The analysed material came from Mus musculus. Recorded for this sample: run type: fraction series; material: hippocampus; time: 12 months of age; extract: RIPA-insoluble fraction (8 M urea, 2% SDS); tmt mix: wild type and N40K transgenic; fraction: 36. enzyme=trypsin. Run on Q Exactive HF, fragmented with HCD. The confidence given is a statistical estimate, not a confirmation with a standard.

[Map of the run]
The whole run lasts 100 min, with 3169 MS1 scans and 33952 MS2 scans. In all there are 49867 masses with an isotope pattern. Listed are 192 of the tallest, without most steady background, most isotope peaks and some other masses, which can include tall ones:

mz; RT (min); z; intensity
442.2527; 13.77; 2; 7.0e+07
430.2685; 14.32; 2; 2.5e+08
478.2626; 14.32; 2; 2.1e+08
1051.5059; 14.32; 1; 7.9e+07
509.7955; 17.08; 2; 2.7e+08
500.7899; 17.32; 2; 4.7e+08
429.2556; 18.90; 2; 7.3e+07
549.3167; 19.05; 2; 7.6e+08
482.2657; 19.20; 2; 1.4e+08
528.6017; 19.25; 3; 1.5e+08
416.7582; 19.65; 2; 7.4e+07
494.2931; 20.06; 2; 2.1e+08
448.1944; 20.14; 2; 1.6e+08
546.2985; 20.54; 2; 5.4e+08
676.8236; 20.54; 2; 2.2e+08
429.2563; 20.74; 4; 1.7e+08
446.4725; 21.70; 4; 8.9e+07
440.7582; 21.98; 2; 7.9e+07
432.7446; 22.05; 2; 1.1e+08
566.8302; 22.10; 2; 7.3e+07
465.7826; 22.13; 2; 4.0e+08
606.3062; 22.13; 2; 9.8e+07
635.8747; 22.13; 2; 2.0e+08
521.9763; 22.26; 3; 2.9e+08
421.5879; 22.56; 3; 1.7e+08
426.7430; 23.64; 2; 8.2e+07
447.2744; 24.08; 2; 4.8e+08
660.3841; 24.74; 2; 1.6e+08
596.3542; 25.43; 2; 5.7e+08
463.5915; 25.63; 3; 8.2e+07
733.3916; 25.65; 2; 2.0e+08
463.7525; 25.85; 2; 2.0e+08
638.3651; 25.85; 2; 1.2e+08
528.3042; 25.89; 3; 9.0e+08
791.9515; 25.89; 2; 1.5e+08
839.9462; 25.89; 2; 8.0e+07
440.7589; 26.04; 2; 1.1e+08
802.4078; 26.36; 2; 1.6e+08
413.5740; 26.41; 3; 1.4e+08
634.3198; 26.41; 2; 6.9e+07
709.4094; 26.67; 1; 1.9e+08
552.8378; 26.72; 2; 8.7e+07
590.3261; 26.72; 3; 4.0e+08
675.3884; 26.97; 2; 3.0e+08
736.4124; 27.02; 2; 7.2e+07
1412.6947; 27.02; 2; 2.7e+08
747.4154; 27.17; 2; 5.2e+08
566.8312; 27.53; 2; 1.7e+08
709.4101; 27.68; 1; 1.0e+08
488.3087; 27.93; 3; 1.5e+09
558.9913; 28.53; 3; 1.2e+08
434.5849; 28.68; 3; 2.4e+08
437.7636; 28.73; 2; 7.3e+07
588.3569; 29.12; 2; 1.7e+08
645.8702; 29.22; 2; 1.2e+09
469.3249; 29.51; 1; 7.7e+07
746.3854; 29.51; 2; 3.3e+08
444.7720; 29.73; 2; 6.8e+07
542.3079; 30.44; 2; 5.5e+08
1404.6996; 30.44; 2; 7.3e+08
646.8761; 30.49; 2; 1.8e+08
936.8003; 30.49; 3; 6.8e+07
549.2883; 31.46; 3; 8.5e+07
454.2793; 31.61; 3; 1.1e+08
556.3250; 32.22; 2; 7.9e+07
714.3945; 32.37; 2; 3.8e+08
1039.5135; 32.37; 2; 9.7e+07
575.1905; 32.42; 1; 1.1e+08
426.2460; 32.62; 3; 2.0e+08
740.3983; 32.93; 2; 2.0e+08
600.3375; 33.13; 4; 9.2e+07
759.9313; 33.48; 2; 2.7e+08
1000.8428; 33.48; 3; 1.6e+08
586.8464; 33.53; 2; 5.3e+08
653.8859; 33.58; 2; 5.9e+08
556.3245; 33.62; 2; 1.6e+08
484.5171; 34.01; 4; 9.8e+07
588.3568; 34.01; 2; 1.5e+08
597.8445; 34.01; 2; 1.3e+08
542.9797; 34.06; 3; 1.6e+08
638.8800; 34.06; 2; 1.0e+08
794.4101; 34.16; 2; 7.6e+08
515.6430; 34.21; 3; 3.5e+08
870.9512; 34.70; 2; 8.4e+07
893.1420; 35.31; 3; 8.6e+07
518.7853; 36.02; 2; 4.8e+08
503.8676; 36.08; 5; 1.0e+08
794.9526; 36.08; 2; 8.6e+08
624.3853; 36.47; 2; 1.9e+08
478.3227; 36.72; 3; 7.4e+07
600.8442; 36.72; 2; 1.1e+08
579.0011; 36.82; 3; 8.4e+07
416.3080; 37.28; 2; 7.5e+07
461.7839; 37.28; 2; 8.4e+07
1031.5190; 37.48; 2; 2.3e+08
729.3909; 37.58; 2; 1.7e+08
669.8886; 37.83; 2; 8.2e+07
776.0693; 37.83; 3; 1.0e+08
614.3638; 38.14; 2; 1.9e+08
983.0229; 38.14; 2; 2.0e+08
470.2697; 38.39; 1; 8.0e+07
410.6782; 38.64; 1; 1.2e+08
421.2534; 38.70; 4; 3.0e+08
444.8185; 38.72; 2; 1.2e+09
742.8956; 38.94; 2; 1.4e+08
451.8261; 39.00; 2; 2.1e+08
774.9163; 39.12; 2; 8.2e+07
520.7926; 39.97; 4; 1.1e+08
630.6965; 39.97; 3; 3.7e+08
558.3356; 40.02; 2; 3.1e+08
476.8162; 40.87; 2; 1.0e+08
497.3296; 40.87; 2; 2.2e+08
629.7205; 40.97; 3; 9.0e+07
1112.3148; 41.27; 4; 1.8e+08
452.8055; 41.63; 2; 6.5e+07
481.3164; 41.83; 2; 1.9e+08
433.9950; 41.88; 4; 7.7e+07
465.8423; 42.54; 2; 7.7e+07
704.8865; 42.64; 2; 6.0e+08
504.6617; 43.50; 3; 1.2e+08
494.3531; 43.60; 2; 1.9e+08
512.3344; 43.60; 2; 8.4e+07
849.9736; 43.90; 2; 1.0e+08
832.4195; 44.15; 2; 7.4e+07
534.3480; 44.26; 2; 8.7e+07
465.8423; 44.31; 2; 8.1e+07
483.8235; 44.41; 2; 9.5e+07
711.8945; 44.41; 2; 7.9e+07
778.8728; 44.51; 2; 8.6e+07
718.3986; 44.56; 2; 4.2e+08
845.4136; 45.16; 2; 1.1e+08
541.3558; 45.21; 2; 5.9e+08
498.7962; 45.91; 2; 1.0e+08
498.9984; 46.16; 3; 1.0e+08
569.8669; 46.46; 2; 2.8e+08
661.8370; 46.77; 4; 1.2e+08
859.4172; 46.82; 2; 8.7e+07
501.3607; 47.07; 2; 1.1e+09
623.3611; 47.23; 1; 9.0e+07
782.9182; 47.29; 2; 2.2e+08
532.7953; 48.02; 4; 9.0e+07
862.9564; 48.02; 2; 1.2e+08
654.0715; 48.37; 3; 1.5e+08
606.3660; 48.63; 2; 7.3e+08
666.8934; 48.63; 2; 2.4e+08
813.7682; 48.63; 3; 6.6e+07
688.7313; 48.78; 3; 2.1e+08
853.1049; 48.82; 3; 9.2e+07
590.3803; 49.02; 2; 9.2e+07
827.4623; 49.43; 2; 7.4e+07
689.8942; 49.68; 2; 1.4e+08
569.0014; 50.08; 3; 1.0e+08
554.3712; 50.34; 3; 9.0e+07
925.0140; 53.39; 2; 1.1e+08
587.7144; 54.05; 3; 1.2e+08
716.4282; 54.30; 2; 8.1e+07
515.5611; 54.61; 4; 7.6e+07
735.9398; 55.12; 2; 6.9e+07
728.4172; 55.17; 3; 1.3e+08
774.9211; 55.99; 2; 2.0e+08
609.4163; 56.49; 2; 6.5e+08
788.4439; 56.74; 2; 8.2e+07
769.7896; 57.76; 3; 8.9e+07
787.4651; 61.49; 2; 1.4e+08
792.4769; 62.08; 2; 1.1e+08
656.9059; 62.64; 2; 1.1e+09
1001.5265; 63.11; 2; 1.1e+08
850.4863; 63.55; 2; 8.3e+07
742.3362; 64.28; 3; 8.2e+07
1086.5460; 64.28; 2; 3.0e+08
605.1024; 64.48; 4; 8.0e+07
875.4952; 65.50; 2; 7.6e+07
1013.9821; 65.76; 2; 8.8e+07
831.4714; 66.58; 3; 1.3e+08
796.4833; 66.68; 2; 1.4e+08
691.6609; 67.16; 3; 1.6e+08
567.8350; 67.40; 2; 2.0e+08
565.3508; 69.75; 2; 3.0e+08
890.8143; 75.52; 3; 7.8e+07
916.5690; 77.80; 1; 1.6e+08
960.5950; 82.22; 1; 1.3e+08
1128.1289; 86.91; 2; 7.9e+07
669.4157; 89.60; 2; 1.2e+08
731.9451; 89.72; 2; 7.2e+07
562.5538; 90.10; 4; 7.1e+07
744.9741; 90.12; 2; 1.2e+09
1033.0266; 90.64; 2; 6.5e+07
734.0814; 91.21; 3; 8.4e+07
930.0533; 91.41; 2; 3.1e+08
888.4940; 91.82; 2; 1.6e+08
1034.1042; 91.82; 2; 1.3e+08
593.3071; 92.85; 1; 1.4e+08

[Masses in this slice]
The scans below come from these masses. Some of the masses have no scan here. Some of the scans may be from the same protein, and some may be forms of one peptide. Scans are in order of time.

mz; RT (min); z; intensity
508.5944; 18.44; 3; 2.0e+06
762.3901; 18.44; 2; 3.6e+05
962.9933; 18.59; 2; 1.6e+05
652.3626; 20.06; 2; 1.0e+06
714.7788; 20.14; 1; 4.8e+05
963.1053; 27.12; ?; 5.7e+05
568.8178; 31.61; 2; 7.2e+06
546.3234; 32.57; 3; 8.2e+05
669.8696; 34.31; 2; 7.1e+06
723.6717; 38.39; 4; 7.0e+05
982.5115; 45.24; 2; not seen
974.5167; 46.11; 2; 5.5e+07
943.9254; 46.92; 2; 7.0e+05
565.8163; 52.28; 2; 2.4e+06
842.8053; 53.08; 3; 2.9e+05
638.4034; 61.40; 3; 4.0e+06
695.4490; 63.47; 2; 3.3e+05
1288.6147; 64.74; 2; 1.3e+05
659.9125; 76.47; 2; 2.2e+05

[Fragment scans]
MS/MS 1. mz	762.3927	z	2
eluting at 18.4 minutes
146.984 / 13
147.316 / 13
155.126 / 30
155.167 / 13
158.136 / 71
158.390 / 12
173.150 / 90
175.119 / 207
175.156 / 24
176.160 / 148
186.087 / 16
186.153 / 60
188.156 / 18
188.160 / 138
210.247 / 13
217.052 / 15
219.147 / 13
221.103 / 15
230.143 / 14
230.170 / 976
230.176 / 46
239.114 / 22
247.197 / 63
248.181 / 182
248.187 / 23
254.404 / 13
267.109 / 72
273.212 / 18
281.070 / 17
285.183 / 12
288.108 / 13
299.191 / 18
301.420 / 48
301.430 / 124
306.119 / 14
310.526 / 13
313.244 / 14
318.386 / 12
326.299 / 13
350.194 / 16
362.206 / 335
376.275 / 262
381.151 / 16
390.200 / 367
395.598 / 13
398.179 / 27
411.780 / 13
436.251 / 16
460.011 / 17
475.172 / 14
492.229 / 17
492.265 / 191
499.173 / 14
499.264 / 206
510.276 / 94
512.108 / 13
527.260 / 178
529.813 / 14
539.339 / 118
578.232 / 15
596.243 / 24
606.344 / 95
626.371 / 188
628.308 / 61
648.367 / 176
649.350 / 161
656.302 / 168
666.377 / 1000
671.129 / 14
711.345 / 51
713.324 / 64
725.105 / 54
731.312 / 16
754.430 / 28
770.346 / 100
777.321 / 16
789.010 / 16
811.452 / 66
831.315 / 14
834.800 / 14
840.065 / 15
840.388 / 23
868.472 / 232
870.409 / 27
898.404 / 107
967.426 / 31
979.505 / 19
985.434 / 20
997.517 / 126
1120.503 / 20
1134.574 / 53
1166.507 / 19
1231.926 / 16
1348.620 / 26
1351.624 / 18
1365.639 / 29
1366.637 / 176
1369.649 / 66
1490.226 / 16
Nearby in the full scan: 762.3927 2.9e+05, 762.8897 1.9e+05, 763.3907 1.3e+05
Interpretation: [TMT6plex]-C[Carbamidomethyl]HEGGQSYK[TMT6plex], probability 99%
Fragment assignments: y1 at 376.275; y2 at 539.339; y3 at 626.371; y4 at 754.430; y5 at 811.452; y6 at 868.472; y7 at 997.517; y7²⁺ at 499.264; y8 at 1134.574; b1 at 390.200; b2 at 527.260; b3 at 656.302; b4 at 713.324; b5 at 770.346; b6 at 898.404; b7 at 985.434; y7-H2O at 979.505; b7-H2O at 967.426; a1 at 362.206; a3 at 628.308; a6 at 870.409; int(HEGG) at 381.151; tag ion at 230.170

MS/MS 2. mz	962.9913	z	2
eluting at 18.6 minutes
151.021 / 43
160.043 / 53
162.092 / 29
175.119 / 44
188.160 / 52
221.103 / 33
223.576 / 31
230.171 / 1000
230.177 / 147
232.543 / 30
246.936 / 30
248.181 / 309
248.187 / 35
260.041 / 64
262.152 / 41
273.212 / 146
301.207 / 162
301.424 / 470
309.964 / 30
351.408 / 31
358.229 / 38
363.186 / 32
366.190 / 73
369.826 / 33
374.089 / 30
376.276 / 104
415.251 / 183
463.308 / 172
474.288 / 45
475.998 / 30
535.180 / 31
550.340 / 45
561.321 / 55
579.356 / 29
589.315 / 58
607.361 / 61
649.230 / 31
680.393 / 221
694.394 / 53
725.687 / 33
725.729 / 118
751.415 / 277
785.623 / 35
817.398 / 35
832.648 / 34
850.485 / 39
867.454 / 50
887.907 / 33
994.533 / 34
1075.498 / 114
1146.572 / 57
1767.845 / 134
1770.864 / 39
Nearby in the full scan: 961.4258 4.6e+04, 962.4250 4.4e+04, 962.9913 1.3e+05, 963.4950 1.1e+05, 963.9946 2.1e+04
Interpretation: [TMT6plex]-ANSSGGGGGGGSVGSGSSK[TMT6plex], probability 99%
Fragment assignments: y1 at 376.276; y2 at 463.308; y3 at 550.340; y4 at 607.361; y5 at 694.394; y6 at 751.415; y7 at 850.485; y9 at 994.533; b1 at 301.207; b2 at 415.251; b4 at 589.315; b8 at 817.398; b12 at 1075.498; a1 at 273.212; a3 at 474.288; a4 at 561.321; tag ion at 230.171

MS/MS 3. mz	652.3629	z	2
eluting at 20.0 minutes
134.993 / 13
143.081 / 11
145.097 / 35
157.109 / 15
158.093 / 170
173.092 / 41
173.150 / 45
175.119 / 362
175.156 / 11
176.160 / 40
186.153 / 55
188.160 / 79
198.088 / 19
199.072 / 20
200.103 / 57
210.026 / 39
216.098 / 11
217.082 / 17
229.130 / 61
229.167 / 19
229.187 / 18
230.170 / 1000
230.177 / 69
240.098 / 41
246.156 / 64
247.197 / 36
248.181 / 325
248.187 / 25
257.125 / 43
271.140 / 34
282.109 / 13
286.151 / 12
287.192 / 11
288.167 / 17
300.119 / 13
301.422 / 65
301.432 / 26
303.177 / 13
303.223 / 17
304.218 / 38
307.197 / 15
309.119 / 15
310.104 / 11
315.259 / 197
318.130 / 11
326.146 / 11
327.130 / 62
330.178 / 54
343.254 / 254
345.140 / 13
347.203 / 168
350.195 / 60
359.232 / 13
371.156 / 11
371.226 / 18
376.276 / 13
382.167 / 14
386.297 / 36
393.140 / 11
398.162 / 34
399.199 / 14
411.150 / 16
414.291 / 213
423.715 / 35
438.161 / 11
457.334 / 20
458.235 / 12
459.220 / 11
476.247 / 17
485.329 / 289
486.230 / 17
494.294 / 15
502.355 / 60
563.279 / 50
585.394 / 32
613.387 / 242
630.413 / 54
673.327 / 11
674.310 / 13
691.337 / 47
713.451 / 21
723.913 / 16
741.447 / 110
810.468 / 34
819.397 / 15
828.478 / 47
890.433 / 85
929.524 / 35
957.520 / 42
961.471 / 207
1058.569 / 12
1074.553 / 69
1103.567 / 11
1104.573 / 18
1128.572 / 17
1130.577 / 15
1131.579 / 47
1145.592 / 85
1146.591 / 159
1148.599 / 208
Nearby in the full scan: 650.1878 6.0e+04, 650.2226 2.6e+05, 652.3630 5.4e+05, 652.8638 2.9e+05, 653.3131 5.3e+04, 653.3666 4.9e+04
Interpretation: [TMT6plex]-IAAQQSETAR, probability 99%
Fragment assignments: y1 at 175.119; y2 at 246.156; y3 at 347.203; y4 at 476.247; y5 at 563.279; y6 at 691.337; y7 at 819.397; y8 at 890.433; y9 at 961.471; b1 at 343.254; b2 at 414.291; b3 at 485.329; b4 at 613.387; b5 at 741.447; b6 at 828.478; b7 at 957.520; b8 at 1058.569; y1-H2O at 157.109; y1-NH3 at 158.093; y2-NH3 at 229.130; y3-NH3 at 330.178; y4-H2O at 458.235; y4-NH3 at 459.220; y6-H2O at 673.327; y6-NH3 at 674.310; b6-H2O at 810.468; a1 at 315.259; a2 at 386.297; a3 at 457.334; a4 at 585.394; a5 at 713.451; a7 at 929.524; int(AA) at 143.081; int(TA-CO) at 145.097; int(TA) at 173.092; int(QS-H2O) at 198.088; int(SE-H2O) at 199.072; int(AQ) at 200.103; int(QS) at 216.098; int(SE) at 217.082; int(QQ) at 257.125; int(AAQ) at 271.140; int(SET-H2O) at 300.119; int(SET) at 318.130; int(QSE-H2O) at 327.130; int(QSE) at 345.140; int(AAQQ) at 399.199; tag ion at 230.170

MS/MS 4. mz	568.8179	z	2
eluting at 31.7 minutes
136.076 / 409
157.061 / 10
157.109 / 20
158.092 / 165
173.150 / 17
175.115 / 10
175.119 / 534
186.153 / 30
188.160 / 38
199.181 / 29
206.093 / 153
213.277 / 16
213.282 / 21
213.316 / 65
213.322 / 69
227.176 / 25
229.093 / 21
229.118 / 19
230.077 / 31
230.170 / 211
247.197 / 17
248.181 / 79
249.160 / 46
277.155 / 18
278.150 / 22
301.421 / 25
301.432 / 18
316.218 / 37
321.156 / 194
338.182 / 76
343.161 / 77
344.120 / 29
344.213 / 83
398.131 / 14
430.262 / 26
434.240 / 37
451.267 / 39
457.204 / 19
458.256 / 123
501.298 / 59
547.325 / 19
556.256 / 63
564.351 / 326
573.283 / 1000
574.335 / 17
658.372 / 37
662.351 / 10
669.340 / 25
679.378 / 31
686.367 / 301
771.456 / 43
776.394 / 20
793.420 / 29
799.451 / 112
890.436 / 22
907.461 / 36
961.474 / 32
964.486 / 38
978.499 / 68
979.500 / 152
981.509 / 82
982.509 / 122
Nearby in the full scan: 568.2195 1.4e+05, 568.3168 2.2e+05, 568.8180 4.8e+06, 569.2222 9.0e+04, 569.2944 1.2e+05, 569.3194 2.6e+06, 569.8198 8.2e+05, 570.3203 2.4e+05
Interpretation: [TMT6plex]-NNDLLYR, probability 99%
Fragment assignments: y1 at 175.119; y2 at 338.182; y3 at 451.267; y4 at 564.351; y5 at 679.378; y6 at 793.420; b1 at 344.213; b2 at 458.256; b3 at 573.283; b4 at 686.367; b5 at 799.451; y1-H2O at 157.109; y1-NH3 at 158.092; y2-NH3 at 321.156; y3-NH3 at 434.240; y4-NH3 at 547.325; y5-NH3 at 662.351; y6-NH3 at 776.394; b3-NH3 at 556.256; b4-NH3 at 669.340; a1 at 316.218; a2 at 430.262; a4 at 658.372; a5 at 771.456; int(LL-CO) at 199.181; int(LL) at 227.176; int(DL) at 229.118; int(ND) at 230.077; int(LY-CO) at 249.160; int(LY) at 277.155; int(NDL) at 343.161; imm(Y) at 136.076; tag ion at 230.170

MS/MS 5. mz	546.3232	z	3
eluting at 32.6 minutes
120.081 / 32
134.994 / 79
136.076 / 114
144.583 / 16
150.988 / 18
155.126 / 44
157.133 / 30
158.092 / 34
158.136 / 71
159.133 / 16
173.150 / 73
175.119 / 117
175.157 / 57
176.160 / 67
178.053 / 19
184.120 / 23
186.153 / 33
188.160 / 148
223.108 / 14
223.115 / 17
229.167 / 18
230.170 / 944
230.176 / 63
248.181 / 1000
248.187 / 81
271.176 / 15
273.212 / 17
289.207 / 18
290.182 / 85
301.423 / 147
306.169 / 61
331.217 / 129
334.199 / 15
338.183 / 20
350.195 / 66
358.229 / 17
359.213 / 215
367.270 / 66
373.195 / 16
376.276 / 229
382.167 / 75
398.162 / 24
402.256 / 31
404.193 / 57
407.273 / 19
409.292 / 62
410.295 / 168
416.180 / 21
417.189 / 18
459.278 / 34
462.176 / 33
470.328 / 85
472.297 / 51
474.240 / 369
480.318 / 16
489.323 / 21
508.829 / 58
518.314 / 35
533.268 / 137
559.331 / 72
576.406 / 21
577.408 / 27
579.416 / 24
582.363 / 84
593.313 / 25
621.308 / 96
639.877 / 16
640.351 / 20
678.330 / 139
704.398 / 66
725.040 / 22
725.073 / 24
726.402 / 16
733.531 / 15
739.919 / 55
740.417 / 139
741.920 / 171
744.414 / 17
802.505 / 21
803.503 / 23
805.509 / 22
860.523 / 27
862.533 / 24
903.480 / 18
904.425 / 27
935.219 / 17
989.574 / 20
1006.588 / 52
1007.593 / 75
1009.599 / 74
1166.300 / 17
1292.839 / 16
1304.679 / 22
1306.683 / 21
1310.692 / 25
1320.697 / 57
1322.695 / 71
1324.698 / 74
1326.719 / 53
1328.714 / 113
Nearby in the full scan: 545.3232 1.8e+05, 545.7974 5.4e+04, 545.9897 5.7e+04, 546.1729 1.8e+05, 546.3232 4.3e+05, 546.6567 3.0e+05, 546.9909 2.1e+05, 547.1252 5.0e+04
Interpretation: [TMT6plex]-EDFGPEK[TMT6plex]K[TMT6plex], probability 99%
Fragment assignments: y1 at 376.276; y2 at 733.531; y2²⁺ at 367.270; y4²⁺ at 480.318; y5²⁺ at 508.829; y6²⁺ at 582.363; y7²⁺ at 639.877; b1 at 359.213; b2 at 474.240; b3 at 621.308; b4 at 678.330; b6 at 904.425; a1 at 331.217; a3 at 593.313; imm(F) at 120.081; tag ion at 230.170

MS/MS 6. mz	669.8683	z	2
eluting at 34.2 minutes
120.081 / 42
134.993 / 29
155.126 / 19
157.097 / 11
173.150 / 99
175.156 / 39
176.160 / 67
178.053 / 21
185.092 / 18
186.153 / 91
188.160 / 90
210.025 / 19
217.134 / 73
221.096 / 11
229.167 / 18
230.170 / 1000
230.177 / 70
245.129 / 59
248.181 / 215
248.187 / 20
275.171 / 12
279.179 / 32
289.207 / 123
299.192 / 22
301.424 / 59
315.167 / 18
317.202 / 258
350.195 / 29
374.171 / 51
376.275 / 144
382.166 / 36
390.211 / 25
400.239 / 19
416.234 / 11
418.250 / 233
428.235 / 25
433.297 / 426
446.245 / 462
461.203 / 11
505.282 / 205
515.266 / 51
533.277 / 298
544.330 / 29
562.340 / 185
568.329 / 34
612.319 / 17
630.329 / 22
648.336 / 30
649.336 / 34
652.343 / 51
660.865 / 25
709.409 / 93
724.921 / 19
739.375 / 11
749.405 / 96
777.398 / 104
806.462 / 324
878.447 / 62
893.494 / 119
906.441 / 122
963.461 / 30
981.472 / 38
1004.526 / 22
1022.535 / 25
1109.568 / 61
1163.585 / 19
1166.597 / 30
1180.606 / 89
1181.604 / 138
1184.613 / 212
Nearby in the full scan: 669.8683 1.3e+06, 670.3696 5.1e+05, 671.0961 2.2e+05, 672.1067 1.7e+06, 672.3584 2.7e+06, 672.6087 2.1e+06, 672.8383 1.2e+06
Interpretation: [TMT6plex]-SESPFEGK[TMT6plex], probability 99%
Fragment assignments: y1 at 376.275; y2 at 433.297; y3 at 562.340; y4 at 709.409; y5 at 806.462; y6 at 893.494; y7 at 1022.535; b1 at 317.202; b2 at 446.245; b3 at 533.277; b4 at 630.329; b5 at 777.398; b6 at 906.441; b7 at 963.461; y3-H2O at 544.330; y7-H2O at 1004.526; b2-H2O at 428.235; b3-H2O at 515.266; b4-H2O at 612.319; a1 at 289.207; a2 at 418.250; a3 at 505.282; a5 at 749.405; a6 at 878.447; p-H2O²⁺ at 660.865; int(SP-CO) at 157.097; int(SP) at 185.092; int(PF-CO) at 217.134; int(PF) at 245.129; int(PFE) at 374.171; int(ESPF) at 461.203; imm(F) at 120.081; tag ion at 230.170

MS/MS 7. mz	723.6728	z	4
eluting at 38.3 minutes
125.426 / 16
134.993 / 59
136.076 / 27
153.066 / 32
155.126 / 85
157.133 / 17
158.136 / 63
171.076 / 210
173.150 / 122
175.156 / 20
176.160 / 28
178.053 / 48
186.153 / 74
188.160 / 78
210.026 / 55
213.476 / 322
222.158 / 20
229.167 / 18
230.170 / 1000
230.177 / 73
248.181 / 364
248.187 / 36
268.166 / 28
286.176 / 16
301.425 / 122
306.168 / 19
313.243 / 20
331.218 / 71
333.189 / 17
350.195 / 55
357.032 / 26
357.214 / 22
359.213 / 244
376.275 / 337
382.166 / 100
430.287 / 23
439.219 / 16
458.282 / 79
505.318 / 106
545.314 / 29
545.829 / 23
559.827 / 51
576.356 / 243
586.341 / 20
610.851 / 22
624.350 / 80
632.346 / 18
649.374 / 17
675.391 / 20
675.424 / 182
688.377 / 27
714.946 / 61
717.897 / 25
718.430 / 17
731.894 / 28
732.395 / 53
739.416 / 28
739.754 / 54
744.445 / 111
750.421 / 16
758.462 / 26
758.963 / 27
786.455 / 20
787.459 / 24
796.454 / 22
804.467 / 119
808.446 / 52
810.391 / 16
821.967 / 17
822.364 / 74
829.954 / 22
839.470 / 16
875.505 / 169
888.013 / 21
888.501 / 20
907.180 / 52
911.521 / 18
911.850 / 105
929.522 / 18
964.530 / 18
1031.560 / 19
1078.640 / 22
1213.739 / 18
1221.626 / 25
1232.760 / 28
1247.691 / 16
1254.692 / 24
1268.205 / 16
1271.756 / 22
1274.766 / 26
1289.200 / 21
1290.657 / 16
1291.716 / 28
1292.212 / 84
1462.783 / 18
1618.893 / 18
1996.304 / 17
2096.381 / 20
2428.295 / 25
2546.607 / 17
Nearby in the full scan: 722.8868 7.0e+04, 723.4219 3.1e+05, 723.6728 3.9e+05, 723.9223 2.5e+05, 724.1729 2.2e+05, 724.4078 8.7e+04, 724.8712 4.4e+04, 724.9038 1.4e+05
Interpretation: [TMT6plex]-EVSSK[TMT6plex]EEQSPVK[TMT6plex]AEVAEK[TMT6plex] picked at isotope +1, probability 99%
Fragment assignments: y1 at 376.275; y2 at 505.318; y3 at 576.356; y4 at 675.424; y5 at 804.467; y6 at 875.505; y7 at 1232.760; y9²⁺ at 714.946; y10²⁺ at 758.462; b1 at 359.213; b2 at 458.282; b3 at 545.314; b4 at 632.346; b6²⁺ at 559.827; b7 at 1247.691; b7²⁺ at 624.350; b8²⁺ at 688.377; b9 at 1462.783; b9²⁺ at 731.894; b11²⁺ at 829.954; b14³⁺ at 739.416; y5-H2O at 786.455; a1 at 331.218; a2 at 430.287; tag ion at 230.170; b9²⁺+i at 732.395; b14³⁺+i at 739.754; y10²⁺+i at 758.963; y5-H2O+i at 787.459

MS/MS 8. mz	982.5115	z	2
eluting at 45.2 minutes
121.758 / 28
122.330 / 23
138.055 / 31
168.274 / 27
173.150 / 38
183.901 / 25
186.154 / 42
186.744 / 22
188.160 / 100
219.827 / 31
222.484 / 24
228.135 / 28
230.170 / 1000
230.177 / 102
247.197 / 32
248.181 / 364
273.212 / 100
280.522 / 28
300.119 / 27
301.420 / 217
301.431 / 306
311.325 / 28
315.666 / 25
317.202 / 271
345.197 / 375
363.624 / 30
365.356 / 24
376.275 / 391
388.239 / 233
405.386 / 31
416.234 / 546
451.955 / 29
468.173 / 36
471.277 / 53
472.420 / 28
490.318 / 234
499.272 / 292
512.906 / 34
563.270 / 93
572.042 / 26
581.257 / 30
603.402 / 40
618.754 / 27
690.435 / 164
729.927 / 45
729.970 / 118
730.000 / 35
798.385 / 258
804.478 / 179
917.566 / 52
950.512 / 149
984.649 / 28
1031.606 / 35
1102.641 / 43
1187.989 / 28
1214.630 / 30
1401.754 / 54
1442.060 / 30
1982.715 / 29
Interpretation: [TMT6plex]-DAM[Oxidation]PSDANLNSINK[TMT6plex], probability 99%
Fragment assignments: y1 at 376.275; y2 at 490.318; y3 at 603.402; y4 at 690.435; y5 at 804.478; y6 at 917.566; y7 at 1031.606; y8 at 1102.641; y11 at 1401.754; b1 at 345.197; b2 at 416.234; b3 at 563.270; b3-CH4SO at 499.272; b6-CH4SO at 798.385; a1 at 317.202; a2 at 388.239; p-CH4SO²⁺ at 950.512; int(NL) at 228.135; int(PSD) at 300.119; tag ion at 230.170

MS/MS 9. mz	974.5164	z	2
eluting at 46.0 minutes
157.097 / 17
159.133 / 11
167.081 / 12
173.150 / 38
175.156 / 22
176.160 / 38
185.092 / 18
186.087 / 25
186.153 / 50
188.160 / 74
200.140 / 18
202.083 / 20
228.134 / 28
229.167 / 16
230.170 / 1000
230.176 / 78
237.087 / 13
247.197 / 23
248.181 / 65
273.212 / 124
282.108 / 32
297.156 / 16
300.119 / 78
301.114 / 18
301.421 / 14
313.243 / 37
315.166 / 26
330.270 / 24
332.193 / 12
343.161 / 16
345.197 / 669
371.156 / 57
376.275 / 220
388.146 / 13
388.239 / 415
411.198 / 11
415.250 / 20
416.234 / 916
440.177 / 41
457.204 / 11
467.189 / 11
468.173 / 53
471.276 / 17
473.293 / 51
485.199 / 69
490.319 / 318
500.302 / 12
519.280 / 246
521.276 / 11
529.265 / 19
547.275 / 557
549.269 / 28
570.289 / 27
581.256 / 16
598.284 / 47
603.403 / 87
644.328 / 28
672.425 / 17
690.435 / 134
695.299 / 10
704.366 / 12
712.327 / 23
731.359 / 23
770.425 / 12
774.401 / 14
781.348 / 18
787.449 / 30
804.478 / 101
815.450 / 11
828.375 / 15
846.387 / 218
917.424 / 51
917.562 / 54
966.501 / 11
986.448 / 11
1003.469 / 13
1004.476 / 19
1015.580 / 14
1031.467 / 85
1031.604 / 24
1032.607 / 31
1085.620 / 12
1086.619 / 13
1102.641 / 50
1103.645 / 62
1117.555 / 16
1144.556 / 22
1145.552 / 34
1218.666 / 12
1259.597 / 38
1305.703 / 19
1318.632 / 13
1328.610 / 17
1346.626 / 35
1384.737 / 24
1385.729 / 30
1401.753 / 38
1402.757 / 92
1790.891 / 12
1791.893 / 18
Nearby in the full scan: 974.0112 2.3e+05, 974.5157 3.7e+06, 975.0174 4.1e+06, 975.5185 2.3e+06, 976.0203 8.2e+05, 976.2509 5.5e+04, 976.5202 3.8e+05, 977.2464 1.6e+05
Compared with scan 8, the neutral mass is about 15.99 Da lighter. Recurring here: scan 8's y2, y3, y4, y5, y6, y7, y8 and y11. Shifted by that mass: scan 8's b3 to 547.275.
Interpretation: [TMT6plex]-DAMPSDANLNSINK[TMT6plex], probability 99%
Fragment assignments: y1 at 376.275; y2 at 490.319; y3 at 603.403; y4 at 690.435; y5 at 804.478; y6 at 917.562; y7 at 1031.604; y8 at 1102.641; y11 at 1401.753; b1 at 345.197; b2 at 416.234; b3 at 547.275; b4 at 644.328; b5 at 731.359; b6 at 846.387; b7 at 917.424; b8 at 1031.467; b9 at 1144.556; y2-NH3 at 473.293; y4-H2O at 672.425; y5-NH3 at 787.449; y8-NH3 at 1085.620; y11-NH3 at 1384.737; b3-H2O at 529.265; b6-H2O at 828.375; b11-NH3 at 1328.610; a2 at 388.239; a3 at 519.280; a8 at 1003.469; int(PS-CO) at 157.097; int(PS-H2O) at 167.081; int(PS) at 185.092; int(AN) at 186.087; int(NL-CO) at 200.140; int(NS) at 202.083; int(NL) at 228.134; int(PSD-H2O) at 282.108; int(LNS-H2O) at 297.156; int(PSD) at 300.119; int(DAN) at 301.114; int(LNS) at 315.166; int(PSDA) at 371.156; int(SDAN) at 388.146; int(PSDAN) at 485.199; int(PSDANL) at 598.284; tag ion at 230.170; y7+i at 1032.607; y8-NH3+i at 1086.619; y8+i at 1103.645; y11-NH3+i at 1385.729

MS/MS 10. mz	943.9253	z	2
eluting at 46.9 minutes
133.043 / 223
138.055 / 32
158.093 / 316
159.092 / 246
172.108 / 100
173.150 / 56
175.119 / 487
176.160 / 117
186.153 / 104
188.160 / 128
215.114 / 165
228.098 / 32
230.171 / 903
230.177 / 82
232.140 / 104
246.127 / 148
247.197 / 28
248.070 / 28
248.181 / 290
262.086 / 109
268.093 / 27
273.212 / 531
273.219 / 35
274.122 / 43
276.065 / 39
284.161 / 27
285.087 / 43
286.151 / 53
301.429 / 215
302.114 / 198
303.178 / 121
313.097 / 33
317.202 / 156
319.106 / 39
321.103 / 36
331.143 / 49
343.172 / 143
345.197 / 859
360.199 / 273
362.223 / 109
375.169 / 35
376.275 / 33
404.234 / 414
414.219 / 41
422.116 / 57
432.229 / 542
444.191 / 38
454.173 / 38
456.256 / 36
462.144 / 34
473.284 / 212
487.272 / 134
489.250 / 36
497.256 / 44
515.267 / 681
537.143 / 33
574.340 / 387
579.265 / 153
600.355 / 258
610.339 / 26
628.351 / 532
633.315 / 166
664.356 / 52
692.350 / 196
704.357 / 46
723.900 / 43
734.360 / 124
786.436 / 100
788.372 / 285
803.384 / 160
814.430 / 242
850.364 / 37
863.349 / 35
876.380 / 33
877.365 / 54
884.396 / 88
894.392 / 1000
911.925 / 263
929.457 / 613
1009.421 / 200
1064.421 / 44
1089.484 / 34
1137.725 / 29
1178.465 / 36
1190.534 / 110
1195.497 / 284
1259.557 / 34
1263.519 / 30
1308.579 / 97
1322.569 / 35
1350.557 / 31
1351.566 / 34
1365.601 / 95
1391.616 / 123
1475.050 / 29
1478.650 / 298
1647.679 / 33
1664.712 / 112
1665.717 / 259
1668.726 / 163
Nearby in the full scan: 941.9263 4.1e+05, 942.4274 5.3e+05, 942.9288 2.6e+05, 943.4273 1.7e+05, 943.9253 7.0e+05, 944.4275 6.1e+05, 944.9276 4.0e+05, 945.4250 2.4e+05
Interpretation: [TMT6plex]-DSM[Oxidation]IWDC[Carbamidomethyl]TC[Carbamidomethyl]IGAGR, probability 99%
Fragment assignments: y1 at 175.119; y2 at 232.140; y3 at 303.178; y4 at 360.199; y5 at 473.284; y6 at 633.315; y7 at 734.360; y8 at 894.392; y9 at 1009.421; y10 at 1195.497; y11 at 1308.579; b1 at 345.197; b2 at 432.229; b3 at 579.265; b4 at 692.350; y1-NH3 at 158.093; y2-NH3 at 215.114; y3-NH3 at 286.151; y4-NH3 at 343.172; y5-NH3 at 456.256; y8-H2O at 876.380; y8-NH3 at 877.365; y10-NH3 at 1178.465; y12-CH4SO at 1391.616; y13-CH4SO at 1478.650; b2-H2O at 414.219; b3-CH4SO at 515.267; b4-CH4SO at 628.351; b5-CH4SO at 814.430; b6-CH4SO at 929.457; b7-CH4SO at 1089.484; b8-CH4SO at 1190.534; b9-CH4SO at 1350.557; a1 at 317.202; a2 at 404.234; a4 at 664.356; p-CH4SO²⁺ at 911.925; int(C[Carbamidomethyl]I-CO) at 246.127; int(DC[Carbamidomethyl]-CO) at 248.070; int(C[Carbamidomethyl]T) at 262.086; int(C[Carbamidomethyl]I) at 274.122; int(DC[Carbamidomethyl]) at 276.065; int(WD) at 302.114; int(C[Carbamidomethyl]IG) at 331.143; int(TC[Carbamidomethyl]I) at 375.169; int(C[Carbamidomethyl]TC[Carbamidomethyl]) at 422.116; int(WDC[Carbamidomethyl]) at 462.144; int(DC[Carbamidomethyl]TC[Carbamidomethyl]) at 537.143; imm(C(cam)) at 133.043; imm(W) at 159.092; tag ion at 230.171; b9-CH4SO+i at 1351.566

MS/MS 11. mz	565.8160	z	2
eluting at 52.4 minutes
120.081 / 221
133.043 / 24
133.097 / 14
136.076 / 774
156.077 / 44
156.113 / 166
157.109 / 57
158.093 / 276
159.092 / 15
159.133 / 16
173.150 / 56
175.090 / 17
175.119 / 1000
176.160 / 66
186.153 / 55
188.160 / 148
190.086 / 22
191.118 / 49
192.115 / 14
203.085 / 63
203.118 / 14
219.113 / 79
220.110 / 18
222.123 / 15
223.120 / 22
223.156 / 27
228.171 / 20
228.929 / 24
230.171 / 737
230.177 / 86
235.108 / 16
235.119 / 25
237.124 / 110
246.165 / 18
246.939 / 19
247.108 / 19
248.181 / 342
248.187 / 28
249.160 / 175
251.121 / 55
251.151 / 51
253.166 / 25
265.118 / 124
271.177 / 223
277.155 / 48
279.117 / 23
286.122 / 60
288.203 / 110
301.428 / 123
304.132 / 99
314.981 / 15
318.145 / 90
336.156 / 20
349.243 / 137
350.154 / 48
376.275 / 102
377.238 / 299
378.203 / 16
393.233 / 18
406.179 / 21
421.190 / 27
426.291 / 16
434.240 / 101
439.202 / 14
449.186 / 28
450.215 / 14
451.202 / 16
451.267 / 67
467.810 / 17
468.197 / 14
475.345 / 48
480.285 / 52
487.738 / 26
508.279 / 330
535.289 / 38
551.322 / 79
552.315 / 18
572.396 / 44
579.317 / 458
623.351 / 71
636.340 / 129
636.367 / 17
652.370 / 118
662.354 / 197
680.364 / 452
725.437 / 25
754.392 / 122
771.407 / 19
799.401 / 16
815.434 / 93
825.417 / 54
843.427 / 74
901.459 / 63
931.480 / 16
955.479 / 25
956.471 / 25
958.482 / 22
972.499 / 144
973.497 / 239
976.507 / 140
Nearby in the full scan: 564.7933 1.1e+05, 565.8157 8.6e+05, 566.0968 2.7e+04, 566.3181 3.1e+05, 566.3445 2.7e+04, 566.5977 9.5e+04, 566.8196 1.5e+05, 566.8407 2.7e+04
Interpretation: [TMT6plex]-FMATYLR, probability 99%
Fragment assignments: y1 at 175.119; y2 at 288.203; y3 at 451.267; y4 at 552.315; y5 at 623.351; y6 at 754.392; b1 at 377.238; b2 at 508.279; b3 at 579.317; b4 at 680.364; b5 at 843.427; y1-H2O at 157.109; y1-NH3 at 158.093; y2-NH3 at 271.177; y3-NH3 at 434.240; y4-NH3 at 535.289; b4-H2O at 662.354; b5-H2O at 825.417; a1 at 349.243; a2 at 480.285; a3 at 551.322; a4 at 652.370; a5 at 815.434; int(MA-CO) at 175.090; int(MA) at 203.085; int(TY-CO) at 237.124; int(TY-H2O) at 247.108; int(YL-CO) at 249.160; int(TY) at 265.118; int(YL) at 277.155; int(MAT-H2O) at 286.122; int(MAT) at 304.132; int(ATY-H2O) at 318.145; int(ATY) at 336.156; int(TYL) at 378.203; imm(F) at 120.081; imm(Y) at 136.076; tag ion at 230.171

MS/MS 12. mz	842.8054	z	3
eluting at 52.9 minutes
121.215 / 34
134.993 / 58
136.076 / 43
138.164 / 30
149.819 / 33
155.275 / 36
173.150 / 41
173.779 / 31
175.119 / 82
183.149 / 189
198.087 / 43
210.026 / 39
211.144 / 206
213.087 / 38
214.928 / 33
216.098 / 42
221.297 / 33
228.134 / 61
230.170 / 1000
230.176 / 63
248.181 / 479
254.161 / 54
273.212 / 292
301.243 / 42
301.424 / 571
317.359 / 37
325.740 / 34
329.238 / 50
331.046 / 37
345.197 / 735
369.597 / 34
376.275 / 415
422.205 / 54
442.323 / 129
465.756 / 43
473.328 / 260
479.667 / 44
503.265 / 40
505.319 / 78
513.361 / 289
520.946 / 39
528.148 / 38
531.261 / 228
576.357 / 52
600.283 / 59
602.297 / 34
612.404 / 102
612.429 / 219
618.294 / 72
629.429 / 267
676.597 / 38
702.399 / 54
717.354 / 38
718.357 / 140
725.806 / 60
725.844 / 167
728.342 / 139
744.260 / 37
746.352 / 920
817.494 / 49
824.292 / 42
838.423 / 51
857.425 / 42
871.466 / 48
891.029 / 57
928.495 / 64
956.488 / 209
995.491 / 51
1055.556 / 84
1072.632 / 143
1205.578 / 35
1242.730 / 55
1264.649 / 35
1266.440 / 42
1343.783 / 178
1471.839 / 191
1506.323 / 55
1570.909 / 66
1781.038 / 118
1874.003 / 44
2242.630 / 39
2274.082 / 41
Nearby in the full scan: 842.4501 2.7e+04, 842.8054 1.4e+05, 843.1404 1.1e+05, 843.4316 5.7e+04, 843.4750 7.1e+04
Interpretation: [TMT6plex]-N[Deamidated]GESQPLVQTAVTNIDRPK[TMT6plex], probability 99%
Fragment assignments: y1 at 376.275; y2 at 473.328; y3 at 629.429; y7 at 1072.632; y9 at 1242.730; y10 at 1343.783; y11 at 1471.839; y12 at 1570.909; y14 at 1781.038; y14²⁺ at 891.029; b1 at 345.197; b3 at 531.261; b4 at 618.294; b5 at 746.352; b7 at 956.488; b8 at 1055.556; y3-NH3 at 612.404; b4-H2O at 600.283; b5-H2O at 728.342; a3 at 503.265; a5 at 718.357; a7 at 928.495; int(PL-CO) at 183.149; int(SQ-H2O) at 198.087; int(PL) at 211.144; int(SQ) at 216.098; int(VQ) at 228.134; int(RP) at 254.161; tag ion at 230.170

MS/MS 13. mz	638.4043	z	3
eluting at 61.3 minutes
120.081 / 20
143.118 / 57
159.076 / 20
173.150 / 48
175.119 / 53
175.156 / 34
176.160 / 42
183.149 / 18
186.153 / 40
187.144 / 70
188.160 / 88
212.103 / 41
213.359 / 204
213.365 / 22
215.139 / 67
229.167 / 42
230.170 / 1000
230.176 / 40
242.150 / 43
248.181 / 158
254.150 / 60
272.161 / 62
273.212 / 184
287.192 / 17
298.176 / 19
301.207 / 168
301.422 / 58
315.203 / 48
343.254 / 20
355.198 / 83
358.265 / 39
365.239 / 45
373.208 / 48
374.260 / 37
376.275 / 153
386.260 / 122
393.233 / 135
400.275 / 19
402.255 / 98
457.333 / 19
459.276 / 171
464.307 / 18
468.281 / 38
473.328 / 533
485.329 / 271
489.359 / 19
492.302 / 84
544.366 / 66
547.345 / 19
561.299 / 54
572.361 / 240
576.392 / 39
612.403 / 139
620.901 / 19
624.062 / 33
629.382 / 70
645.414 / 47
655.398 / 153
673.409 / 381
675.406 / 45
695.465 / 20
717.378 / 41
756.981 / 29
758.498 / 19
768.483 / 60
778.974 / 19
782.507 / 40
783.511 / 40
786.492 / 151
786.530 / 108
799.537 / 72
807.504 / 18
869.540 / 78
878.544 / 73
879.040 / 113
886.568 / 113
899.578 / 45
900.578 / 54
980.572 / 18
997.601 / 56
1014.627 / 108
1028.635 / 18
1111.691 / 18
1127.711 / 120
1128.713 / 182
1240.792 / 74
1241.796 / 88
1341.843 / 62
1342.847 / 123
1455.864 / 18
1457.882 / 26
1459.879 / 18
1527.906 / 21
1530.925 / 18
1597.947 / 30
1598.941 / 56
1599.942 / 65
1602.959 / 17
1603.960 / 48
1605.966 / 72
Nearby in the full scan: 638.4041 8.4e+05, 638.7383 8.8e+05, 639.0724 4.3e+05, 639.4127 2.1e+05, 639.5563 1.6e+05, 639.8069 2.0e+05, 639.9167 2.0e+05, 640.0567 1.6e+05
Interpretation: [TMT6plex]-ATGLTILQSGIRPK[TMT6plex], probability 99%
Fragment assignments: y1 at 376.275; y2 at 473.328; y5 at 799.537; y5²⁺ at 400.275; y6 at 886.568; y7 at 1014.627; y8 at 1127.711; y9 at 1240.792; y9²⁺ at 620.901; y10 at 1341.843; b1 at 301.207; b2 at 402.255; b3 at 459.276; b4 at 572.361; b5 at 673.409; b6 at 786.492; b7 at 899.578; y1-H2O at 358.265; y3-NH3 at 612.403; y5-NH3 at 782.507; y6-NH3 at 869.540; y7-NH3 at 997.601; b5-H2O at 655.398; b6-H2O at 768.483; a1 at 273.212; a2 at 374.260; a4 at 544.366; a5 at 645.414; a6 at 758.498; int(TGL-H2O) at 254.150; int(TGL) at 272.161; int(TGLT) at 373.208; tag ion at 230.170; y5-NH3+i at 783.511; y9+i at 1241.796

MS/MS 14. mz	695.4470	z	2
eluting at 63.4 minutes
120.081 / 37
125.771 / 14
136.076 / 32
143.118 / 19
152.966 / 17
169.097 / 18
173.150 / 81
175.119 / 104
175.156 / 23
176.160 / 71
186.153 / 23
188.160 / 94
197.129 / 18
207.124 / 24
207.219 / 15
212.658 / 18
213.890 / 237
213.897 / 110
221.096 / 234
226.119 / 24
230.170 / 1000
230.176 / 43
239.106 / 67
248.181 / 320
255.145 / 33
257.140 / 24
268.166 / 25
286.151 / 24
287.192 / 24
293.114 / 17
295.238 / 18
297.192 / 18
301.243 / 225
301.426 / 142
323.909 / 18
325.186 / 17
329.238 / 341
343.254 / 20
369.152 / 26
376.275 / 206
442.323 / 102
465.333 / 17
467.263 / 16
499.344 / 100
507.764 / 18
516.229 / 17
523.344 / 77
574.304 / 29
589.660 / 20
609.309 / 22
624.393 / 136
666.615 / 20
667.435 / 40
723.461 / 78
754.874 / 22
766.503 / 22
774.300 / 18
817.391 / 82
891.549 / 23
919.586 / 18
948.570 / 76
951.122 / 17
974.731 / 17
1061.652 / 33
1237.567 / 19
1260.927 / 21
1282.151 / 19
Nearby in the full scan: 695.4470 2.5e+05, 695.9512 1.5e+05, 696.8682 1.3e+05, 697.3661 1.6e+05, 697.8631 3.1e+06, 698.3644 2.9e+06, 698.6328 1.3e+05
Interpretation: [TMT6plex]-VLGPAVTFK[TMT6plex], probability 99%
Fragment assignments: y1 at 376.275; y2 at 523.344; y3 at 624.393; y4 at 723.461; y6 at 891.549; y7 at 948.570; y8 at 1061.652; b1 at 329.238; b2 at 442.323; b3 at 499.344; b5 at 667.435; b6 at 766.503; a1 at 301.243; int(GPA) at 226.119; int(LGP) at 268.166; int(GPAV) at 325.186; imm(F) at 120.081; tag ion at 230.170

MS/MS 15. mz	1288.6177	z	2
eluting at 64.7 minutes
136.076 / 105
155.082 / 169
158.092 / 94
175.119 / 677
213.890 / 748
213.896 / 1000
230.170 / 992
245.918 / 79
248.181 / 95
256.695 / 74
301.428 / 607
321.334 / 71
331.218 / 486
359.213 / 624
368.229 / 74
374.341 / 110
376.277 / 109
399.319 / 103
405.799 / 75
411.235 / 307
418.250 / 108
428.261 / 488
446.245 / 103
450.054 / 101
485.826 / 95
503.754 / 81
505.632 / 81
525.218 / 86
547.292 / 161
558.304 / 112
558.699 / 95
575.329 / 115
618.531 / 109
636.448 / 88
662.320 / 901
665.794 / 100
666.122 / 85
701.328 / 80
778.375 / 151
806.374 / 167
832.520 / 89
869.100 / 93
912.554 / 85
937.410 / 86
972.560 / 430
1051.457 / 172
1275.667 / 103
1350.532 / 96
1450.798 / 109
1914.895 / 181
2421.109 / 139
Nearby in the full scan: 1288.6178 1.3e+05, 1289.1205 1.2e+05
Interpretation: [TMT6plex]-ESTDGSMNSYSSEGNLIFPGVR, probability 99%
Fragment assignments: y1 at 175.119; y4 at 428.261; y5 at 575.329; y9 at 972.560; y12 at 1275.667; y18 at 1914.895; b1 at 359.213; b2 at 446.245; b3 at 547.292; b4 at 662.320; b6 at 806.374; b7 at 937.410; b8 at 1051.457; y1-NH3 at 158.092; y4-NH3 at 411.235; y5-NH3 at 558.304; b5-H2O at 701.328; a1 at 331.218; a2 at 418.250; a6 at 778.375; int(PG) at 155.082; imm(Y) at 136.076; tag ion at 230.170

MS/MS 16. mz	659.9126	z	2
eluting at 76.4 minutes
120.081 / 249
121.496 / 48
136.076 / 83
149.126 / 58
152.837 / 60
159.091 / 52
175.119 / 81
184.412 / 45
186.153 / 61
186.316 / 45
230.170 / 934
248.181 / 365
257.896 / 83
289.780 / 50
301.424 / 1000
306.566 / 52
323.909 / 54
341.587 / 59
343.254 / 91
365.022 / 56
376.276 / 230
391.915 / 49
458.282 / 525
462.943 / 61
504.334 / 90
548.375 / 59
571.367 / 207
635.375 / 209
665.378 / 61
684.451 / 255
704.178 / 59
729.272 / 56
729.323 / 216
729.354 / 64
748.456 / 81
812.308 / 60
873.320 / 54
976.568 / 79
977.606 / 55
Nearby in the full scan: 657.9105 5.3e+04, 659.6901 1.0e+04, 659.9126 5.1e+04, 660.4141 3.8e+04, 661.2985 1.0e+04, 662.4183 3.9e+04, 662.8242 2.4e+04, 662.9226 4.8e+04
Interpretation: [TMT6plex]-LDLLMQK[TMT6plex], probability 99%
Fragment assignments: y1 at 376.276; y2 at 504.334; y3 at 635.375; y4 at 748.456; y6 at 976.568; b1 at 343.254; b2 at 458.282; b3 at 571.367; b4 at 684.451; tag ion at 230.170

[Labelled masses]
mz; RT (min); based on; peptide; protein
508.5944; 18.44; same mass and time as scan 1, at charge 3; [TMT6plex]-C[Carbamidomethyl]HEGGQSYK[TMT6plex]; Fn1
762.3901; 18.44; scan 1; [TMT6plex]-C[Carbamidomethyl]HEGGQSYK[TMT6plex]; Fn1
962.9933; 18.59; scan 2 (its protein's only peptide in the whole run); [TMT6plex]-ANSSGGGGGGGSVGSGSSK[TMT6plex]; Btbd3 (rests on one peptide)
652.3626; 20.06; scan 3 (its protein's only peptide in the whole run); [TMT6plex]-IAAQQSETAR; Cep350 (rests on one peptide)
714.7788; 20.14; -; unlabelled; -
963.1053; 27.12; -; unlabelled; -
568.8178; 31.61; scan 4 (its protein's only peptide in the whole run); [TMT6plex]-NNDLLYR; Myo1b (or a close relative) (rests on one peptide)
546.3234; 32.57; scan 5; [TMT6plex]-EDFGPEK[TMT6plex]K[TMT6plex]; Map1b
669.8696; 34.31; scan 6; [TMT6plex]-SESPFEGK[TMT6plex]; Map1b
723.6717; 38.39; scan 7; [TMT6plex]-EVSSK[TMT6plex]EEQSPVK[TMT6plex]AEVAEK[TMT6plex] picked at isotope +1; Map1b
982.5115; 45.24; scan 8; [TMT6plex]-DAM[Oxidation]PSDANLNSINK[TMT6plex]; Ppp3ca
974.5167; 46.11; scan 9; [TMT6plex]-DAMPSDANLNSINK[TMT6plex]; Ppp3ca
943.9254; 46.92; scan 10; [TMT6plex]-DSM[Oxidation]IWDC[Carbamidomethyl]TC[Carbamidomethyl]IGAGR; Fn1
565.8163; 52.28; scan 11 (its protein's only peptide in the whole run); [TMT6plex]-FMATYLR; Prkce (or a close relative) (rests on one peptide)
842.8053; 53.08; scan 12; [TMT6plex]-N[Deamidated]GESQPLVQTAVTNIDRPK[TMT6plex]; Fn1
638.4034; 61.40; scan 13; [TMT6plex]-ATGLTILQSGIRPK[TMT6plex]; Ptprn2
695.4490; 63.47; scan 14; [TMT6plex]-VLGPAVTFK[TMT6plex]; Ptprn2
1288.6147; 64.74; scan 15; [TMT6plex]-ESTDGSMNSYSSEGNLIFPGVR; Rims2
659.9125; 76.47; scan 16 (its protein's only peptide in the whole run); [TMT6plex]-LDLLMQK[TMT6plex]; Ddx24 (rests on one peptide)

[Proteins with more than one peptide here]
- Scans 1, 10 and 12: 3 peptides of Fibronectin (Fn1, P11276). These scans cover residues 118-131, 142-150 and 1708-1726 of its 2477 residues.
- Scans 5, 6 and 7: 3 peptides of Microtubule-associated protein 1B (Map1b, P14873). These scans cover residues 606-623, 1420-1427 and 1465-1472 of its 2464 residues.
- Scans 13 and 14: 2 peptides of Receptor-type tyrosine-protein phosphatase N2 (Ptprn2, P80560). These scans cover residues 535-543 and 570-583 of its 1001 residues.